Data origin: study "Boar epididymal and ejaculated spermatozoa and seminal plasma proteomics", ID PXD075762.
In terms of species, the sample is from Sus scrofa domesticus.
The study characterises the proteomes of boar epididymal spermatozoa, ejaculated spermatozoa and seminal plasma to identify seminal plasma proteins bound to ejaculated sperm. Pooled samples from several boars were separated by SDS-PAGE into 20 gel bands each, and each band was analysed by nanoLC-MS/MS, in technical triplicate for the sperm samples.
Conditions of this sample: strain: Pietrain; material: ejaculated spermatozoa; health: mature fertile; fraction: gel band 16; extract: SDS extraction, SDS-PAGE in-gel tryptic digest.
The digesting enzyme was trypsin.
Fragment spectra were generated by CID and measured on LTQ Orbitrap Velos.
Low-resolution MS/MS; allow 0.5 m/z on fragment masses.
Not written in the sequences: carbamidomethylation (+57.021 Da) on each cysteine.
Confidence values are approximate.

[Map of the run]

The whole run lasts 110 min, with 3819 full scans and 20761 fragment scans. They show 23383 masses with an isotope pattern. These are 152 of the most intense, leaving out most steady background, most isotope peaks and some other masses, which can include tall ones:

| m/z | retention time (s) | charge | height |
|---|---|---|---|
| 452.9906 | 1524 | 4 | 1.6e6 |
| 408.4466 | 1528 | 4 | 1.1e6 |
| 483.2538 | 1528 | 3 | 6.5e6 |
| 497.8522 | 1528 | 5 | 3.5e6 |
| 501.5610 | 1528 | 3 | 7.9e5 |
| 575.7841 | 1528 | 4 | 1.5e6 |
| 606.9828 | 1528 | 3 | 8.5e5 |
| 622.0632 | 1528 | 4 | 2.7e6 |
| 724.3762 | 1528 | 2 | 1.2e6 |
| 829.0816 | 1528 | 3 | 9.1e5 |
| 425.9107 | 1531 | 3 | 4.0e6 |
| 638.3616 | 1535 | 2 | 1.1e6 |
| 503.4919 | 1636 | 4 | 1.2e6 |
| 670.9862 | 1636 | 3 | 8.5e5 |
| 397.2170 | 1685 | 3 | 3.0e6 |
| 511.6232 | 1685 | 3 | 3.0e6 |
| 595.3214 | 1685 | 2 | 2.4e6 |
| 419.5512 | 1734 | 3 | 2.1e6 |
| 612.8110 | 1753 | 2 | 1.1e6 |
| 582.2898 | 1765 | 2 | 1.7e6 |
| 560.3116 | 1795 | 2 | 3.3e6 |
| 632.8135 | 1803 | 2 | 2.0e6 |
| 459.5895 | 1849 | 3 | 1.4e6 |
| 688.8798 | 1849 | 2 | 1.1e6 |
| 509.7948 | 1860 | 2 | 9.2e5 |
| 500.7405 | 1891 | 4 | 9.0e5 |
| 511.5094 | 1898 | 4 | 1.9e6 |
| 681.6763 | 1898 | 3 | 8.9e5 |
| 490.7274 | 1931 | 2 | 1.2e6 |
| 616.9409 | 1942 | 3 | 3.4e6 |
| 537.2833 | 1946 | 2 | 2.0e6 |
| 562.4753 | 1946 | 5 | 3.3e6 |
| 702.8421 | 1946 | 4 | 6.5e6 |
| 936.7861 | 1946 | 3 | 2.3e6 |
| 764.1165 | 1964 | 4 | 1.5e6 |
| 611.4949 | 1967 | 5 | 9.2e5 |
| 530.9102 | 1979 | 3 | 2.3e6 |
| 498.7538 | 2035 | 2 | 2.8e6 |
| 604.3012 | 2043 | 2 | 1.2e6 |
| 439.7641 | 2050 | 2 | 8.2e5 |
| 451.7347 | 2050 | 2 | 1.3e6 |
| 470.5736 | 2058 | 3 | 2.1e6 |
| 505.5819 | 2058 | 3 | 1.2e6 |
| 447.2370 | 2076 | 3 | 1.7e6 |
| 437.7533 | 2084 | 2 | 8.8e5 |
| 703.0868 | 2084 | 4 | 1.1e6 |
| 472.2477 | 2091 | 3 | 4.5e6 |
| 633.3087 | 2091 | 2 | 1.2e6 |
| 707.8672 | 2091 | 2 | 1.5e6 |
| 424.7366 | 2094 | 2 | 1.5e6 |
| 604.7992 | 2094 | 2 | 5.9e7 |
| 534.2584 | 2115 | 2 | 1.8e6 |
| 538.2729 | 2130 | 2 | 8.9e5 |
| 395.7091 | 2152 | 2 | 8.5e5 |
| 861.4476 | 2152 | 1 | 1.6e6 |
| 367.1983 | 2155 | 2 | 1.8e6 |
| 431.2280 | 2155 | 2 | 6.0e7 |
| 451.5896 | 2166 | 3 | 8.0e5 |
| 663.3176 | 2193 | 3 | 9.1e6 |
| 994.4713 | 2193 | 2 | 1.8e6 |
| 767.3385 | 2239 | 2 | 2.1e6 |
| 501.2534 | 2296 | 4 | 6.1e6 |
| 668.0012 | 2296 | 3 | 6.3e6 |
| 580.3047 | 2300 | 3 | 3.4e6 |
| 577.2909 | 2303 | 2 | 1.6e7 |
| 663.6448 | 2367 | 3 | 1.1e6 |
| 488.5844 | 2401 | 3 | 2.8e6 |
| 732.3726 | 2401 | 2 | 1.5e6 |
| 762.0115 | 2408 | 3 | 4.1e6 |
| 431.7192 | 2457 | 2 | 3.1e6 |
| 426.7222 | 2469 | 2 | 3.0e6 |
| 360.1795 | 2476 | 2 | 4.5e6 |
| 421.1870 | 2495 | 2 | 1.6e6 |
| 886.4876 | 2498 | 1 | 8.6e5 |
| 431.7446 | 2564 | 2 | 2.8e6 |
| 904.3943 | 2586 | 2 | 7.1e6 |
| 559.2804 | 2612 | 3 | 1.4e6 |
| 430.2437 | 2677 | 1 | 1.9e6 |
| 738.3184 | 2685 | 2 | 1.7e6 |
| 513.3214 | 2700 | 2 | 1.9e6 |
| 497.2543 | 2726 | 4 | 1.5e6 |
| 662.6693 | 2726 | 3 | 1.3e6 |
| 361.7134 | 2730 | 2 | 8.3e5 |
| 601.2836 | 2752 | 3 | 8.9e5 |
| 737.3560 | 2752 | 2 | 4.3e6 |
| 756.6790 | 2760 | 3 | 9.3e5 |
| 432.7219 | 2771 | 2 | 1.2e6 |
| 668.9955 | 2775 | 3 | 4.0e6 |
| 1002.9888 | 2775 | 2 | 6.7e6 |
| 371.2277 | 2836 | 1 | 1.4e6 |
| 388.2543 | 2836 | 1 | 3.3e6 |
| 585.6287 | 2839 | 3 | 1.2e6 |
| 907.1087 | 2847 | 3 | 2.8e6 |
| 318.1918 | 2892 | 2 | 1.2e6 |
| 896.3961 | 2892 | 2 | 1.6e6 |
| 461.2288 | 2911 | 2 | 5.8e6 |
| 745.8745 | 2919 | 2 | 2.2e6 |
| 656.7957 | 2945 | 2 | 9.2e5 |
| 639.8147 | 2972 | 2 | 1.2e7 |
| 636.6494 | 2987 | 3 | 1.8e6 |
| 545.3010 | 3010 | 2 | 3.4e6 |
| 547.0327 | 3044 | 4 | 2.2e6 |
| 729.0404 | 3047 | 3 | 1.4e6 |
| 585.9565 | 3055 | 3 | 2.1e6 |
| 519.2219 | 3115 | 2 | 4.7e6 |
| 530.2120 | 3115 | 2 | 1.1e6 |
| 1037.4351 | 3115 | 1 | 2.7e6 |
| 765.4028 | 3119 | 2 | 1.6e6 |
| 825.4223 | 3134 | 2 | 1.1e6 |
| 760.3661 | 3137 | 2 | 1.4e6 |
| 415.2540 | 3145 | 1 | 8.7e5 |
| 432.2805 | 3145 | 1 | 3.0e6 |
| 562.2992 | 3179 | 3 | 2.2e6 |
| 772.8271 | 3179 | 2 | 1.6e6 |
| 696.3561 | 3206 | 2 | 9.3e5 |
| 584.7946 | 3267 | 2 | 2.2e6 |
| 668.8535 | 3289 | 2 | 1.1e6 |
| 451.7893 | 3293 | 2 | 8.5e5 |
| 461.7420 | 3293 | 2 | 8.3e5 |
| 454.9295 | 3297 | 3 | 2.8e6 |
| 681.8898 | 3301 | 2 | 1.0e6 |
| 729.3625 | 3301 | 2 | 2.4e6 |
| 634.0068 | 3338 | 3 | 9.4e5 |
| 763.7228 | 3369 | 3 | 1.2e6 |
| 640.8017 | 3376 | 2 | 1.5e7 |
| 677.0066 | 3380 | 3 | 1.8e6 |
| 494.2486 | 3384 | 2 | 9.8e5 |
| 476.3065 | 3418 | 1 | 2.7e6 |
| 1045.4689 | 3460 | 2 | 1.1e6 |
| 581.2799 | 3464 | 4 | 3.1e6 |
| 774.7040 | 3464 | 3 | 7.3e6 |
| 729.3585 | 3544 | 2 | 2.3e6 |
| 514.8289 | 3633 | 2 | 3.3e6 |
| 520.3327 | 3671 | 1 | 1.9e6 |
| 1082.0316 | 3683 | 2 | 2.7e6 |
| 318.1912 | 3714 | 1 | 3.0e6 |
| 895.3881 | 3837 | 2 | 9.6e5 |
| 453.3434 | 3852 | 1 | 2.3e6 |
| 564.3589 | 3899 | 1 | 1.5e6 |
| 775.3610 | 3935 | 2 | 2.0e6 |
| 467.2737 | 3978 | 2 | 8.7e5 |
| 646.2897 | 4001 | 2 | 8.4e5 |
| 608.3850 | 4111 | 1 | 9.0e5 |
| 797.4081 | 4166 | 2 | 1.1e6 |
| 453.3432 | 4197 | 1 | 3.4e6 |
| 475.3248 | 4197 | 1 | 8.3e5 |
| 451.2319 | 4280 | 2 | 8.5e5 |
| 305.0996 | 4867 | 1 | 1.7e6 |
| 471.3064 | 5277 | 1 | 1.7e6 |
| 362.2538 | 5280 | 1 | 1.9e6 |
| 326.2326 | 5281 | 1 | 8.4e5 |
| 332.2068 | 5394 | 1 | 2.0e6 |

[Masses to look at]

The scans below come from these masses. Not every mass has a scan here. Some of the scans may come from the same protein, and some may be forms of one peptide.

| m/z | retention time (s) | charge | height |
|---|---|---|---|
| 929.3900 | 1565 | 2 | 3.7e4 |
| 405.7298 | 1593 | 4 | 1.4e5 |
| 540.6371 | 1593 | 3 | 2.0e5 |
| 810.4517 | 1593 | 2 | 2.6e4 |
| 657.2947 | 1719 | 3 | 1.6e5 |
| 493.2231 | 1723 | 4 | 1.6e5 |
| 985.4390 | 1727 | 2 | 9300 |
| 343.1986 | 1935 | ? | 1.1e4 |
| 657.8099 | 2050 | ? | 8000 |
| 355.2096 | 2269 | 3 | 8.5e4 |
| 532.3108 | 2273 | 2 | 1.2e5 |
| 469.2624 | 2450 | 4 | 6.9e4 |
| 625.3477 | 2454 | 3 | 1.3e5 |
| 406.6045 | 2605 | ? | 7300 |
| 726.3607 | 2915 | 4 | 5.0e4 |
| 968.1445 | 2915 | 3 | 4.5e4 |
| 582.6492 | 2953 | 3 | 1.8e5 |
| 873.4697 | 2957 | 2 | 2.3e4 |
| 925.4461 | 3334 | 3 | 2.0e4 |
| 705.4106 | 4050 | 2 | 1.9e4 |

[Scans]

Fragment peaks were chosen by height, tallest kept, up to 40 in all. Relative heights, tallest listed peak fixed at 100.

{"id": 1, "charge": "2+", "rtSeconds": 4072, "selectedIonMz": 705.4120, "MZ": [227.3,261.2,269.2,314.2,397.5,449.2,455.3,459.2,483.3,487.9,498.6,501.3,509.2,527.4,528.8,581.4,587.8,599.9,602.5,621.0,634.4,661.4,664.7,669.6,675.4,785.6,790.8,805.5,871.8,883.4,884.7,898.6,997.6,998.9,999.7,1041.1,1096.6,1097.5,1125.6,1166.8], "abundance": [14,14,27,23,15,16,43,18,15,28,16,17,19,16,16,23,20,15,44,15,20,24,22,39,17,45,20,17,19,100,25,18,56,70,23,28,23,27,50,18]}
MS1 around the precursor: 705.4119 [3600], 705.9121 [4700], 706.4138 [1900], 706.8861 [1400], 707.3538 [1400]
Call: SLLVNPALFPNPK, confident, 99%
Labelled peaks:
b3	314.2
y4	455.3
b5-H2O	509.2
b5	527.4
y5	602.5
y8	883.4
y9	997.6
y10	1096.6
b11	1166.8

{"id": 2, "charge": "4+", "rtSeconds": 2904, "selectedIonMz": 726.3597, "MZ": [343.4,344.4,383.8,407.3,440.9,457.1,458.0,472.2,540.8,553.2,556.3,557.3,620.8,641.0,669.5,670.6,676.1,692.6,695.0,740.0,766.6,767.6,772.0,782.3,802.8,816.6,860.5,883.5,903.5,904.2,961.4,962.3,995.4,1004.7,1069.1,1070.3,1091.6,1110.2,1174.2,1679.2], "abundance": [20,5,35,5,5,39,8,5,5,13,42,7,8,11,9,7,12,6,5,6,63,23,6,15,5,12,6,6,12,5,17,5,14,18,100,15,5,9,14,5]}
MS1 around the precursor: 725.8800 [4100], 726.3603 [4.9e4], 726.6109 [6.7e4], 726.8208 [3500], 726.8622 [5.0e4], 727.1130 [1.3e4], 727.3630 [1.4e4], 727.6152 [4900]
Call: KKYPETQTESQEIGWDSEPLVNPAR, confident, 99%
Labelled peaks:
y3	343.4
y7 2+	383.8
y4	457.1
y4 isotope	458.0
b9 2+	553.2
y5	556.3
y5 isotope	557.3
y6	669.5
y7	766.6
y7 isotope	767.6
b13 2+	782.3
b15 2+	903.5
b16 2+	961.4
b17-H2O 2+	995.4
b17 2+	1004.7
b18 2+	1069.1
b20 2+	1174.2

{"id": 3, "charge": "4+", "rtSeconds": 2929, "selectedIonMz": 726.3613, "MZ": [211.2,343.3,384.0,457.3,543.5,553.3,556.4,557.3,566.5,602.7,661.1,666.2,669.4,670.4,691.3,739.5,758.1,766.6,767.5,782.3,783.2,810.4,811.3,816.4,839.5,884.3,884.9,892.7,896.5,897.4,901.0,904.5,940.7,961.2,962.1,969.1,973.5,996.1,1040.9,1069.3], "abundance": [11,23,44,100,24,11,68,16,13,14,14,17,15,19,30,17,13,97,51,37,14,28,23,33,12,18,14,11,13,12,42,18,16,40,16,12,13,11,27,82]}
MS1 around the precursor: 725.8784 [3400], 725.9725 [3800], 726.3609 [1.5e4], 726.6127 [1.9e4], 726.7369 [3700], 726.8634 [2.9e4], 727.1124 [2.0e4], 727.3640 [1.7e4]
The same precursor as scan 2 and at about the same time. Recurring here: that scan's b16 2+, b18 2+, y3, y4, y5, y6, y7 and y7 2+.
Call: KKYPETQTESQEIGWDSEPLVNPAR, fairly confident, 90%
Labelled peaks:
y3	343.3
y7 2+	384.0
y4	457.3
b9 2+	553.3
y5	556.4
y5 isotope	557.3
b11 2+	661.1
y6	669.4
y7	766.6
y7 isotope	767.5
b13 2+	782.3
b14 2+	810.4
b21 3+	816.4
b16 2+	961.2
b18 2+	1069.3

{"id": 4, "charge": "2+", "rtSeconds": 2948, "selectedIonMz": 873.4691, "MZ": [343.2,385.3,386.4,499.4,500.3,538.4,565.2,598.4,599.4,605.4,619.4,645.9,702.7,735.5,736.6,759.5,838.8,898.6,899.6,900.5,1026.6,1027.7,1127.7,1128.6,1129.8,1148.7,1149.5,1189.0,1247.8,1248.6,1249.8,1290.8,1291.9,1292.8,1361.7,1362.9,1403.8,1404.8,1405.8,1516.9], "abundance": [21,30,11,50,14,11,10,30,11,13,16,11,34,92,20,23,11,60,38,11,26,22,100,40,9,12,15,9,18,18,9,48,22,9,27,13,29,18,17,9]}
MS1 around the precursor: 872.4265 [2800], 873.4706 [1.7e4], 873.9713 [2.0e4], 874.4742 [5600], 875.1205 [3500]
Call: TQILYTQYHVNPLR, confident, 99%
Labelled peaks:
b3	343.2
y3	385.3
y3 isotope	386.4
y4	499.4
y4 isotope	500.3
y5	598.4
y5 isotope	599.4
b5	619.4
y10 2+	645.9
y11 2+	702.7
y6	735.5
y6 isotope	736.6
y7	898.6
y7 isotope	899.6
y8	1026.6
y8 isotope	1027.7
y9	1127.7
y9 isotope	1128.6
b9	1148.7
b10	1247.8
b10 isotope	1248.6
y10	1290.8
y10 isotope	1291.9
b11	1361.7
b11 isotope	1362.9
y11	1403.8
y11 isotope	1404.8
y12	1516.9

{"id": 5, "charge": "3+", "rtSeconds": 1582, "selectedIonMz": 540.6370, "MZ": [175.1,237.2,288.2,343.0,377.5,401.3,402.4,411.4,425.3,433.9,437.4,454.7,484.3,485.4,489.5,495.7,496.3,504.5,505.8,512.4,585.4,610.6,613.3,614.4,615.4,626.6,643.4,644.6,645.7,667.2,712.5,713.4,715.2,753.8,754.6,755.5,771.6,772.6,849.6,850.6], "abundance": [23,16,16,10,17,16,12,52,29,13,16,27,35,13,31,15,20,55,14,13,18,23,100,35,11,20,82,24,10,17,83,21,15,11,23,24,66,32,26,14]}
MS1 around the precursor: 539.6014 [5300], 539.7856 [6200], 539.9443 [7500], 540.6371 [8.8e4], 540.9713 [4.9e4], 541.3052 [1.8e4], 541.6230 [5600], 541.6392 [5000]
Call: VIRDEVHQNQILR, confident, 99%
Labelled peaks:
y1	175.1
y2	288.2
y3	401.3
b7 2+	425.3
y7 2+	454.7
b4	484.3
b4 isotope	485.4
b8 2+	489.5
y8 2+	504.5
y4-NH3	512.4
b10 2+	610.6
b5	613.3
b5 isotope	614.4
y10 2+	626.6
y5	643.4
b11 2+	667.2
b6	712.5
b6 isotope	713.4
y6	771.6
y6 isotope	772.6
b7	849.6
b7 isotope	850.6

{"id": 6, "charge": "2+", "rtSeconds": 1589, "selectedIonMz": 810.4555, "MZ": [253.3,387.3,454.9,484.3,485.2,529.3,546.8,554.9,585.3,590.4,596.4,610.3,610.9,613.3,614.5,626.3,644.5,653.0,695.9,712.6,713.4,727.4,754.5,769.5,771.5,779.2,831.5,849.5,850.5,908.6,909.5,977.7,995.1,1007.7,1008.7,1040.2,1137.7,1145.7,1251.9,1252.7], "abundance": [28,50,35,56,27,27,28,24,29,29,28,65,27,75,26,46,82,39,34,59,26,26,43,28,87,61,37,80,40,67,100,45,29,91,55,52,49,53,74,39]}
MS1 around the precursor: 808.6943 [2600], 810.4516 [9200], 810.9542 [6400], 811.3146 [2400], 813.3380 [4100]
The same neutral mass as scan 5, at another charge and at about the same time. The peaks in common include scan 5's b4, b5, b6, b7, y6, y7 2+ and y10 2+.
Call: VIRDEVHQNQILR, confident, 99%
Labelled peaks:
y7 2+	454.9
b4	484.3
y4	529.3
a5	585.3
b5-NH3	596.4
b5	613.3
b5 isotope	614.5
y10 2+	626.3
b6	712.6
b6 isotope	713.4
y6	771.5
b7-H2O	831.5
b7	849.5
b7 isotope	850.5
y7	908.6
b8	977.7
y8	1007.7
y8 isotope	1008.7
y10	1251.9
y10 isotope	1252.7

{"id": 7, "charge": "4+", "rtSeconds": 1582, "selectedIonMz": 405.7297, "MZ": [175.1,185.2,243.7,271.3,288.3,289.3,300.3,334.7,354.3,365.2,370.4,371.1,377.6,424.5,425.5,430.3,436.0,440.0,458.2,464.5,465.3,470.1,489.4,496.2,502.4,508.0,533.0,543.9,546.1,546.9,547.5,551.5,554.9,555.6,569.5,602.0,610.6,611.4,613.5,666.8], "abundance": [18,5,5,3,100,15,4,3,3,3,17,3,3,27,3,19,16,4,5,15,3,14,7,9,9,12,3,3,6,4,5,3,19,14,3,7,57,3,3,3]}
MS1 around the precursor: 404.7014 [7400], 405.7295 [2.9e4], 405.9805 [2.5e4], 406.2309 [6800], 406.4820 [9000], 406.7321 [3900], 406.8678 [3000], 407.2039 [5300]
Same neutral mass as scan 5, at another charge and at about the same time. Shared peaks include that scan's b5, b8 2+, b10 2+, b11 2+, y1 and y2.
Call: VIRDEVHQNQILR, confident, 99%
Labelled peaks:
y1	175.1
y2	288.3
y11 3+	470.1
b8 2+	489.4
y12 3+	508.0
b10 2+	610.6
b5	613.5
b11 2+	666.8

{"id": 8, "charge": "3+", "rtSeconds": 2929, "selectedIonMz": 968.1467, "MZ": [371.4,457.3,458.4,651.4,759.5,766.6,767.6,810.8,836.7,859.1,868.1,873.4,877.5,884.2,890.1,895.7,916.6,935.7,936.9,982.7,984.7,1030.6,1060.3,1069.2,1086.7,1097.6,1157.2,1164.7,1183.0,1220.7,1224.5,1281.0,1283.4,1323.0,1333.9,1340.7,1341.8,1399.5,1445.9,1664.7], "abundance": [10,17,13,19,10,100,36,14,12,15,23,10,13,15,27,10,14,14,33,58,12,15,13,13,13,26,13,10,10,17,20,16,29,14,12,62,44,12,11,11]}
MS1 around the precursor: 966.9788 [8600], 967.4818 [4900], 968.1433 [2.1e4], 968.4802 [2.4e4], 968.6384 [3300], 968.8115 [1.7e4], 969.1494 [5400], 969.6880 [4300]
The same neutral mass as scan 3, in a different charge state and at about the same time. Shared peaks include that scan's b14 2+, b18 2+, y4 and y7.
Call: KKYPETQTESQEIGWDSEPLVNPAR, fairly confident, 90%
Labelled peaks:
y4	457.3
y6-H2O	651.4
y7	766.6
y7 isotope	767.6
b14 2+	810.8
y8-H2O	877.5
y9	982.7
b18 2+	1069.2
y10	1097.6
a10	1164.7
b22 2+	1281.0
y12	1340.7
y12 isotope	1341.8

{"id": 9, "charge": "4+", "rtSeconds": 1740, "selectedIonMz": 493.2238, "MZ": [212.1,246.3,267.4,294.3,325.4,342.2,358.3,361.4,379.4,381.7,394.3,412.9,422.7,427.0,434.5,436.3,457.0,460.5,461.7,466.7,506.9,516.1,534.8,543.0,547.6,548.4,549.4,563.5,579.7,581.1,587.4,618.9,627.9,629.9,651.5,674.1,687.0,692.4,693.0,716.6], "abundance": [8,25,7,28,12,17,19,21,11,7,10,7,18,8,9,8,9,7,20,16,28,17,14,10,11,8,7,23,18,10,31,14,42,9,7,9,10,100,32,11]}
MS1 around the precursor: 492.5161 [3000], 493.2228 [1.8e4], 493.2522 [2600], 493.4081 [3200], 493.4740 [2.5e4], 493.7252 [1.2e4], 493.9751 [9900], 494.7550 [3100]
Call: KPM[+15.9949]SWHDNLEEPEDAR, fairly confident, 90%
Labelled peaks:
y2	246.3
y5 2+	294.3
y3	361.4
b4	460.5
b8 2+	506.9
b9 2+	563.5
y5	587.4
b10-H2O 2+	618.9
b10 2+	627.9
b11 2+	692.4
y6	716.6

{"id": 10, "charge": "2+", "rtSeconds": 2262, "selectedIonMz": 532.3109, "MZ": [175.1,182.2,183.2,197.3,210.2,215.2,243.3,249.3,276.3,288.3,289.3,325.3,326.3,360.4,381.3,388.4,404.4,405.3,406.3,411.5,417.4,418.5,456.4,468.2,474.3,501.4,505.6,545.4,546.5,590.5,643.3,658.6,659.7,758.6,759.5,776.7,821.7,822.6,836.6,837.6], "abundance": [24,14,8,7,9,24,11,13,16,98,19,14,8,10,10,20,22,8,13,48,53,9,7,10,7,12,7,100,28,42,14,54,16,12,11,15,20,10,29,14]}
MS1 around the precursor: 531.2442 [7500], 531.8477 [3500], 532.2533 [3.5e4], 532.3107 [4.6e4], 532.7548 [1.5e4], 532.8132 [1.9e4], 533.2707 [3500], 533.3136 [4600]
Call: ELYLKELR, confident, 99%
Labelled peaks:
y1	175.1
a2	215.2
b2	243.3
y2	288.3
b3-H2O	388.4
b3	406.3
y6 2+	411.5
y3	417.4
y3 isotope	418.5
y7 2+	468.2
b4-H2O	501.4
y4	545.4
y4 isotope	546.5
y5	658.6
y5 isotope	659.7
b6-H2O	758.6
b6	776.7
y6	821.7
y6 isotope	822.6

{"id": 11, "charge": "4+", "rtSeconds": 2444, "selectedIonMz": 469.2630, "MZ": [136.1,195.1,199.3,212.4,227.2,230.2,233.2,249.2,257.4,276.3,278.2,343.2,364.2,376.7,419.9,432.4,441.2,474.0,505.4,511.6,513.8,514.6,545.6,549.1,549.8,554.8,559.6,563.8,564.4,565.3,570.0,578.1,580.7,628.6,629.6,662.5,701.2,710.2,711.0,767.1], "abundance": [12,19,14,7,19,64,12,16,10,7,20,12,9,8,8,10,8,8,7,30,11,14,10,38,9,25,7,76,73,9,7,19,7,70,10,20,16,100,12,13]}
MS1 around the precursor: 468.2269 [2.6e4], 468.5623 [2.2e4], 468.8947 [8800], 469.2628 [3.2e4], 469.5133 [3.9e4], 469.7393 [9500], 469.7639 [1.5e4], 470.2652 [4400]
Call: TQILYTQYHVNPLRK, confident, 99%
Labelled peaks:
immonium Y	136.1
b2	230.2
y4 2+	257.4
b3	343.2
y7 2+	432.4
y11 3+	474.0
y12 3+	511.6
y13 3+	549.1
y9 2+	578.1
y10 2+	628.6
y11 2+	710.2

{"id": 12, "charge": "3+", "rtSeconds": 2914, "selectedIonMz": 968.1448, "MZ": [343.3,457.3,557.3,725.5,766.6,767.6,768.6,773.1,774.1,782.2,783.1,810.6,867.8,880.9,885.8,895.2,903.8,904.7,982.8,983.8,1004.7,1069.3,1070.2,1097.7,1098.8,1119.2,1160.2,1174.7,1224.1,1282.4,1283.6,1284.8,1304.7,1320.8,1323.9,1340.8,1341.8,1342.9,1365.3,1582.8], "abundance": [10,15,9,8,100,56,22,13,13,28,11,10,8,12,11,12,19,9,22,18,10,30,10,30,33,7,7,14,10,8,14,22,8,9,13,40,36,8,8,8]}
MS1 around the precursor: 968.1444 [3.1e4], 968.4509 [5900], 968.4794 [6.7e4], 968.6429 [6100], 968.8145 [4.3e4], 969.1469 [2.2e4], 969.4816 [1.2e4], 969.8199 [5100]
Same neutral mass as scan 2, at another charge and at about the same time. Shared peaks include scan 2's b13 2+, b15 2+, b17 2+, b18 2+, y3, y4 and y7.
Call: KKYPETQTESQEIGWDSEPLVNPAR, fairly confident, 90%
Labelled peaks:
y3	343.3
y4	457.3
b12 2+	725.5
y7	766.6
y7 isotope	767.6
b13-H2O 2+	773.1
b13 2+	782.2
b14 2+	810.6
b15 2+	903.8
y9	982.8
b17 2+	1004.7
b18 2+	1069.3
y10	1097.7
y11	1283.6
b11	1320.8
y23 2+	1323.9
y12	1340.8
y12 isotope	1341.8
y14	1582.8

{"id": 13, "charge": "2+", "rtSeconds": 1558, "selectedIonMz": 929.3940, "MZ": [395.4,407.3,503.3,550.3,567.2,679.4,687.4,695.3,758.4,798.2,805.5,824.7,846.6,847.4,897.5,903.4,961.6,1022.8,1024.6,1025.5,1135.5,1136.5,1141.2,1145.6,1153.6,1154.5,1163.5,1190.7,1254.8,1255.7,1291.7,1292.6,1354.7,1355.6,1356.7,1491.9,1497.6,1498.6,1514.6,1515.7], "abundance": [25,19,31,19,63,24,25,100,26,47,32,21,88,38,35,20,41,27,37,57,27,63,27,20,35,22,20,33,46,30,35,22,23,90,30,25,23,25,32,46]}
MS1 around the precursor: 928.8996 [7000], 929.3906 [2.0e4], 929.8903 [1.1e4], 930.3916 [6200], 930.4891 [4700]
Call: GEGVCTTQN[+0.9840]SQQCM[+15.9949]LK, tentative, 45%; alternatively GEGVCTTQNSQ[+0.9840]QCM[+15.9949]LK, tentative, 40%; alternatively GEGVCTTQ[+0.9840]NSQQCM[+15.9949]LK, doubtful, 10%
Labelled peaks (first sequence):
y3	407.3
b5	503.3
y4-NH3	550.3
y4	567.2
b7-H2O	687.4
y5	695.3
y12 2+	758.4
y6-H2O	805.5
y8	1025.5
y9-H2O or a11	1135.5
b11-H2O	1145.6
y9	1153.6
y9 isotope	1154.5
b11	1163.5
y10	1254.8
y10 isotope	1255.7
b12	1291.7
b12 isotope	1292.6
y11	1355.6
y11 isotope	1356.7
y12-H2O	1497.6
y12-NH3	1498.6
y12	1515.7

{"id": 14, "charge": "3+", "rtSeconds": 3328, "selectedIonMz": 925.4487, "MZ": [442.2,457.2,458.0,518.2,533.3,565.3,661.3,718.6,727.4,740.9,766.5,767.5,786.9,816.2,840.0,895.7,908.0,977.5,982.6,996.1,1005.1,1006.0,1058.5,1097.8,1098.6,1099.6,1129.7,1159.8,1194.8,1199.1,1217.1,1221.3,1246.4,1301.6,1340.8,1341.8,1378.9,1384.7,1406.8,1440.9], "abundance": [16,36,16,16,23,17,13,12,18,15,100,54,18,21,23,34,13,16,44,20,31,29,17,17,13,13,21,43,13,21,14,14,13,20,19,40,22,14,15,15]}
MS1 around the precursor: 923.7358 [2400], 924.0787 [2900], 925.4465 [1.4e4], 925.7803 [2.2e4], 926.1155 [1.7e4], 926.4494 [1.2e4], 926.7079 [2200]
Relative to scan 2, this peptide measures about 128.09 Da lighter. Shared peaks include scan 2's y4 and y7. Moved by the same mass, divided by the ion's charge: scan 2's b18 2+ to 1005.1 (b17 2+ here).
Call: KYPETQTESQEIGWDSEPLVNPAR, fairly confident, 90%
Labelled peaks:
y4	457.2
b4	518.2
b11 2+	661.3
y13 2+	727.4
y7	766.5
y7 isotope	767.5
y8	895.7
b8	977.5
y9	982.6
b17-H2O 2+	996.1
b17 2+	1005.1
y10	1097.8
y10 isotope	1098.6
b20 2+	1159.8
y12	1340.8

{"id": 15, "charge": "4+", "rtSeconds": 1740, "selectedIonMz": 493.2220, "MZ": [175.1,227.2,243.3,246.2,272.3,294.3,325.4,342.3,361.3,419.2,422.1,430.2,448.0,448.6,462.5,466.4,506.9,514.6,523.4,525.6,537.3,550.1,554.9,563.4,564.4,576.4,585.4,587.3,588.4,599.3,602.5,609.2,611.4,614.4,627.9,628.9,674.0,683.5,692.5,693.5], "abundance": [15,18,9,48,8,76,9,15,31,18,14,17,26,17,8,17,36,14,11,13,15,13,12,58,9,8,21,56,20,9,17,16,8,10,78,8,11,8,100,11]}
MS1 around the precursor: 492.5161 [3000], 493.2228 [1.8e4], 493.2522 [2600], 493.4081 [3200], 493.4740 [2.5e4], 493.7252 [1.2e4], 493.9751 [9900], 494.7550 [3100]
Same precursor as scan 9 and at about the same time. Shared peaks include scan 9's b8 2+, b9 2+, b10 2+, b11 2+, y2, y3, y5 and y5 2+.
Call: KPM[+15.9949]SWHDNLEEPEDAR, confident, 98%
Labelled peaks:
y1	175.1
y2	246.2
y5 2+	294.3
y3	361.3
b8 2+	506.9
b9 2+	563.4
y5	587.3
y5 isotope	588.4
b10 2+	627.9
b11-H2O 2+	683.5
b11 2+	692.5

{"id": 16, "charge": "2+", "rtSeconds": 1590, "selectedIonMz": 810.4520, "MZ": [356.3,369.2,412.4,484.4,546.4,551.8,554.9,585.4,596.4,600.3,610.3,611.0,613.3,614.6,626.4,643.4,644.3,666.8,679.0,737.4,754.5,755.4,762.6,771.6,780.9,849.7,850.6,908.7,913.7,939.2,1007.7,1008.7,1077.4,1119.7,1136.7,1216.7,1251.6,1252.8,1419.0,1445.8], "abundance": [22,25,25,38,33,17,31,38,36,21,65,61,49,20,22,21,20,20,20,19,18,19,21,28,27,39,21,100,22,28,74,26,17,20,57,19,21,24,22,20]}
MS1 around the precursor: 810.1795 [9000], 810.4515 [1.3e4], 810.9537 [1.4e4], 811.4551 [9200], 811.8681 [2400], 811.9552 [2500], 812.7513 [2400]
The same neutral mass as scan 5, in a different charge state and at about the same time. The peaks in common include scan 5's b4, b5, b7, b10 2+, y5 and y6.
Call: VIRDEVHQNQILR, confident, 99%
Labelled peaks:
b3	369.2
b4	484.4
b9 2+	546.4
a5	585.4
b5-NH3	596.4
b10 2+	610.3
b5	613.3
y5-NH3 or y10 2+	626.4
y5	643.4
y6-NH3	754.5
y6	771.6
b7	849.7
b7 isotope	850.6
y7	908.7
y8	1007.7
y8 isotope	1008.7
y9-NH3	1119.7
y9	1136.7
y10	1251.6
b12	1445.8

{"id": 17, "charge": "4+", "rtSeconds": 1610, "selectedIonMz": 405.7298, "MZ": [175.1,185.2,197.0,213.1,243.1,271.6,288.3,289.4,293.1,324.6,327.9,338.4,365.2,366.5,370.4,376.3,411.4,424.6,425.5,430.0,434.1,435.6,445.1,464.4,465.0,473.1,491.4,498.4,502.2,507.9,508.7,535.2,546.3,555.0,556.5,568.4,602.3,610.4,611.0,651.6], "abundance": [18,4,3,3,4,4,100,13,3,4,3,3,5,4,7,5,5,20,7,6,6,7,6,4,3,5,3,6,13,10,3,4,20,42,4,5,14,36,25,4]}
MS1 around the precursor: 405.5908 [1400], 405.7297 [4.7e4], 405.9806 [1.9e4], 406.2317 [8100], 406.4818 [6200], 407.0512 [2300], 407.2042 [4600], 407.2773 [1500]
The same precursor as scan 7 and at about the same time. The peaks in common include that scan's b10 2+, y1, y2 and y12 3+.
Call: VIRDEVHQNQILR, confident, 99%
Labelled peaks:
y1	175.1
b2	213.1
y2	288.3
y12 3+	507.9
b9 2+	546.3
b10 2+	610.4

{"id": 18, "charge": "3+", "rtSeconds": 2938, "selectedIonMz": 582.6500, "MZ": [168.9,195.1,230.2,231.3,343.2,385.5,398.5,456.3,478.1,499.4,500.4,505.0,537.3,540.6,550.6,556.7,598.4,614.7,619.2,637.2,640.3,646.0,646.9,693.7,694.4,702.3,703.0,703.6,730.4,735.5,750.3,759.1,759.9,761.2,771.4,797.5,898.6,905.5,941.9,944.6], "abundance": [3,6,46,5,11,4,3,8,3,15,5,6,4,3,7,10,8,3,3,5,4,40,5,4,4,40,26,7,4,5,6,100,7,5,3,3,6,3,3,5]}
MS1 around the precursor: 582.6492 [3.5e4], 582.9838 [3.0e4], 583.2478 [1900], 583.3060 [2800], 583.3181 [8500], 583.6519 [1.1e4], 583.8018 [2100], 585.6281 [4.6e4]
Same neutral mass as scan 4, in a different charge state and at about the same time. The peaks in common include scan 4's b3, y4, y5, y6, y7, y10 2+ and y11 2+.
Call: TQILYTQYHVNPLR, confident, 99%
Labelled peaks:
b2	230.2
b3	343.2
b4	456.3
y4	499.4
y4 isotope	500.4
y5	598.4
y10 2+	646.0
y11 2+	702.3
y6	735.5
y12 2+	759.1
y7	898.6

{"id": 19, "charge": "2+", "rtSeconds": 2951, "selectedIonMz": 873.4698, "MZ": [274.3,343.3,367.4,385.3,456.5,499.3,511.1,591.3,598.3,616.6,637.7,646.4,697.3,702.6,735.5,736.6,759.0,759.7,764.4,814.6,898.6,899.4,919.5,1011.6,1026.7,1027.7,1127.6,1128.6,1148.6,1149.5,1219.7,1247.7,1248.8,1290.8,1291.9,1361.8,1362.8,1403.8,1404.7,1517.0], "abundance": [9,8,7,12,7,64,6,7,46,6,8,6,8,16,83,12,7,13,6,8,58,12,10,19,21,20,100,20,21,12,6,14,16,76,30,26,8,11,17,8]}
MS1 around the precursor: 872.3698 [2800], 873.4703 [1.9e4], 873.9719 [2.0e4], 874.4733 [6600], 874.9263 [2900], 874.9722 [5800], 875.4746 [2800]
The same precursor as scan 4 and at about the same time. The peaks in common include scan 4's y6, y7, y8, y9, y10, y11, y11 2+ and y12.
Call: TQILYTQYHVNPLR, confident, 99%
Labelled peaks:
b3	343.3
y3-H2O	367.4
y3	385.3
b4	456.5
y4	499.3
a5	591.3
y5	598.3
y11 2+	702.6
y6	735.5
y6 isotope	736.6
y12 2+	759.0
y7	898.6
y7 isotope	899.4
b8	1011.6
y8	1026.7
y9	1127.6
y9 isotope	1128.6
b9	1148.6
b9 isotope	1149.5
a10	1219.7
b10	1247.7
y10	1290.8
y10 isotope	1291.9
b11	1361.8
b11 isotope	1362.8
y11	1403.8
y12	1517.0

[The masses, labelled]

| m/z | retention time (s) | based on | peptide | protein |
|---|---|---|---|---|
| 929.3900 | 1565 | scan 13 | GEGVCTTQN[+0.9840]SQQCM[+15.9949]LK (site uncertain) | ACRV1 |
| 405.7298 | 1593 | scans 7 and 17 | VIRDEVHQNQILR | CFAP144 |
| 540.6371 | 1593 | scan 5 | VIRDEVHQNQILR | CFAP144 |
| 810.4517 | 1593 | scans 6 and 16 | VIRDEVHQNQILR | CFAP144 |
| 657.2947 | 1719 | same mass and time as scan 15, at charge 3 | KPM[+15.9949]SWHDNLEEPEDAR | CFAP144 |
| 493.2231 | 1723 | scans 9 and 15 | KPM[+15.9949]SWHDNLEEPEDAR | CFAP144 |
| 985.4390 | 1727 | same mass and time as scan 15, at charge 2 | KPM[+15.9949]SWHDNLEEPEDAR | CFAP144 |
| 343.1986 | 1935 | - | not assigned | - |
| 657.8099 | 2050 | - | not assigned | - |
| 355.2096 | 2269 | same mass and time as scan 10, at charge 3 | ELYLKELR | CFAP144 |
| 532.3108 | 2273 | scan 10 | ELYLKELR | CFAP144 |
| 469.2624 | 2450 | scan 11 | TQILYTQYHVNPLRK | CFAP144 |
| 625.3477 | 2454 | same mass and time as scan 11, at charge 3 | TQILYTQYHVNPLRK | CFAP144 |
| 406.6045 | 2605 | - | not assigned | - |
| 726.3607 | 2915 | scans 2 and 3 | KKYPETQTESQEIGWDSEPLVNPAR | CFAP144 |
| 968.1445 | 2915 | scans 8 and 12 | KKYPETQTESQEIGWDSEPLVNPAR | CFAP144 |
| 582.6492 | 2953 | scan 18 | TQILYTQYHVNPLR | CFAP144 |
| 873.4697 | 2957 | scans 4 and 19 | TQILYTQYHVNPLR | CFAP144 |
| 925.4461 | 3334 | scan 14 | KYPETQTESQEIGWDSEPLVNPAR | CFAP144 |
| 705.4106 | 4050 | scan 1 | SLLVNPALFPNPK | TMEM70 |

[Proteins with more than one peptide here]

- Scans 2, 3, 4, 5, 6, 7, 8, 9, 10, 11, 12, 14, 15, 16, 17, 18 and 19: 7 peptides of Cilia and flagella associated protein 144 (CFAP144, F1SFB7). These scans cover residues 9-44, 51-66 and 80-104 of its 135 residues.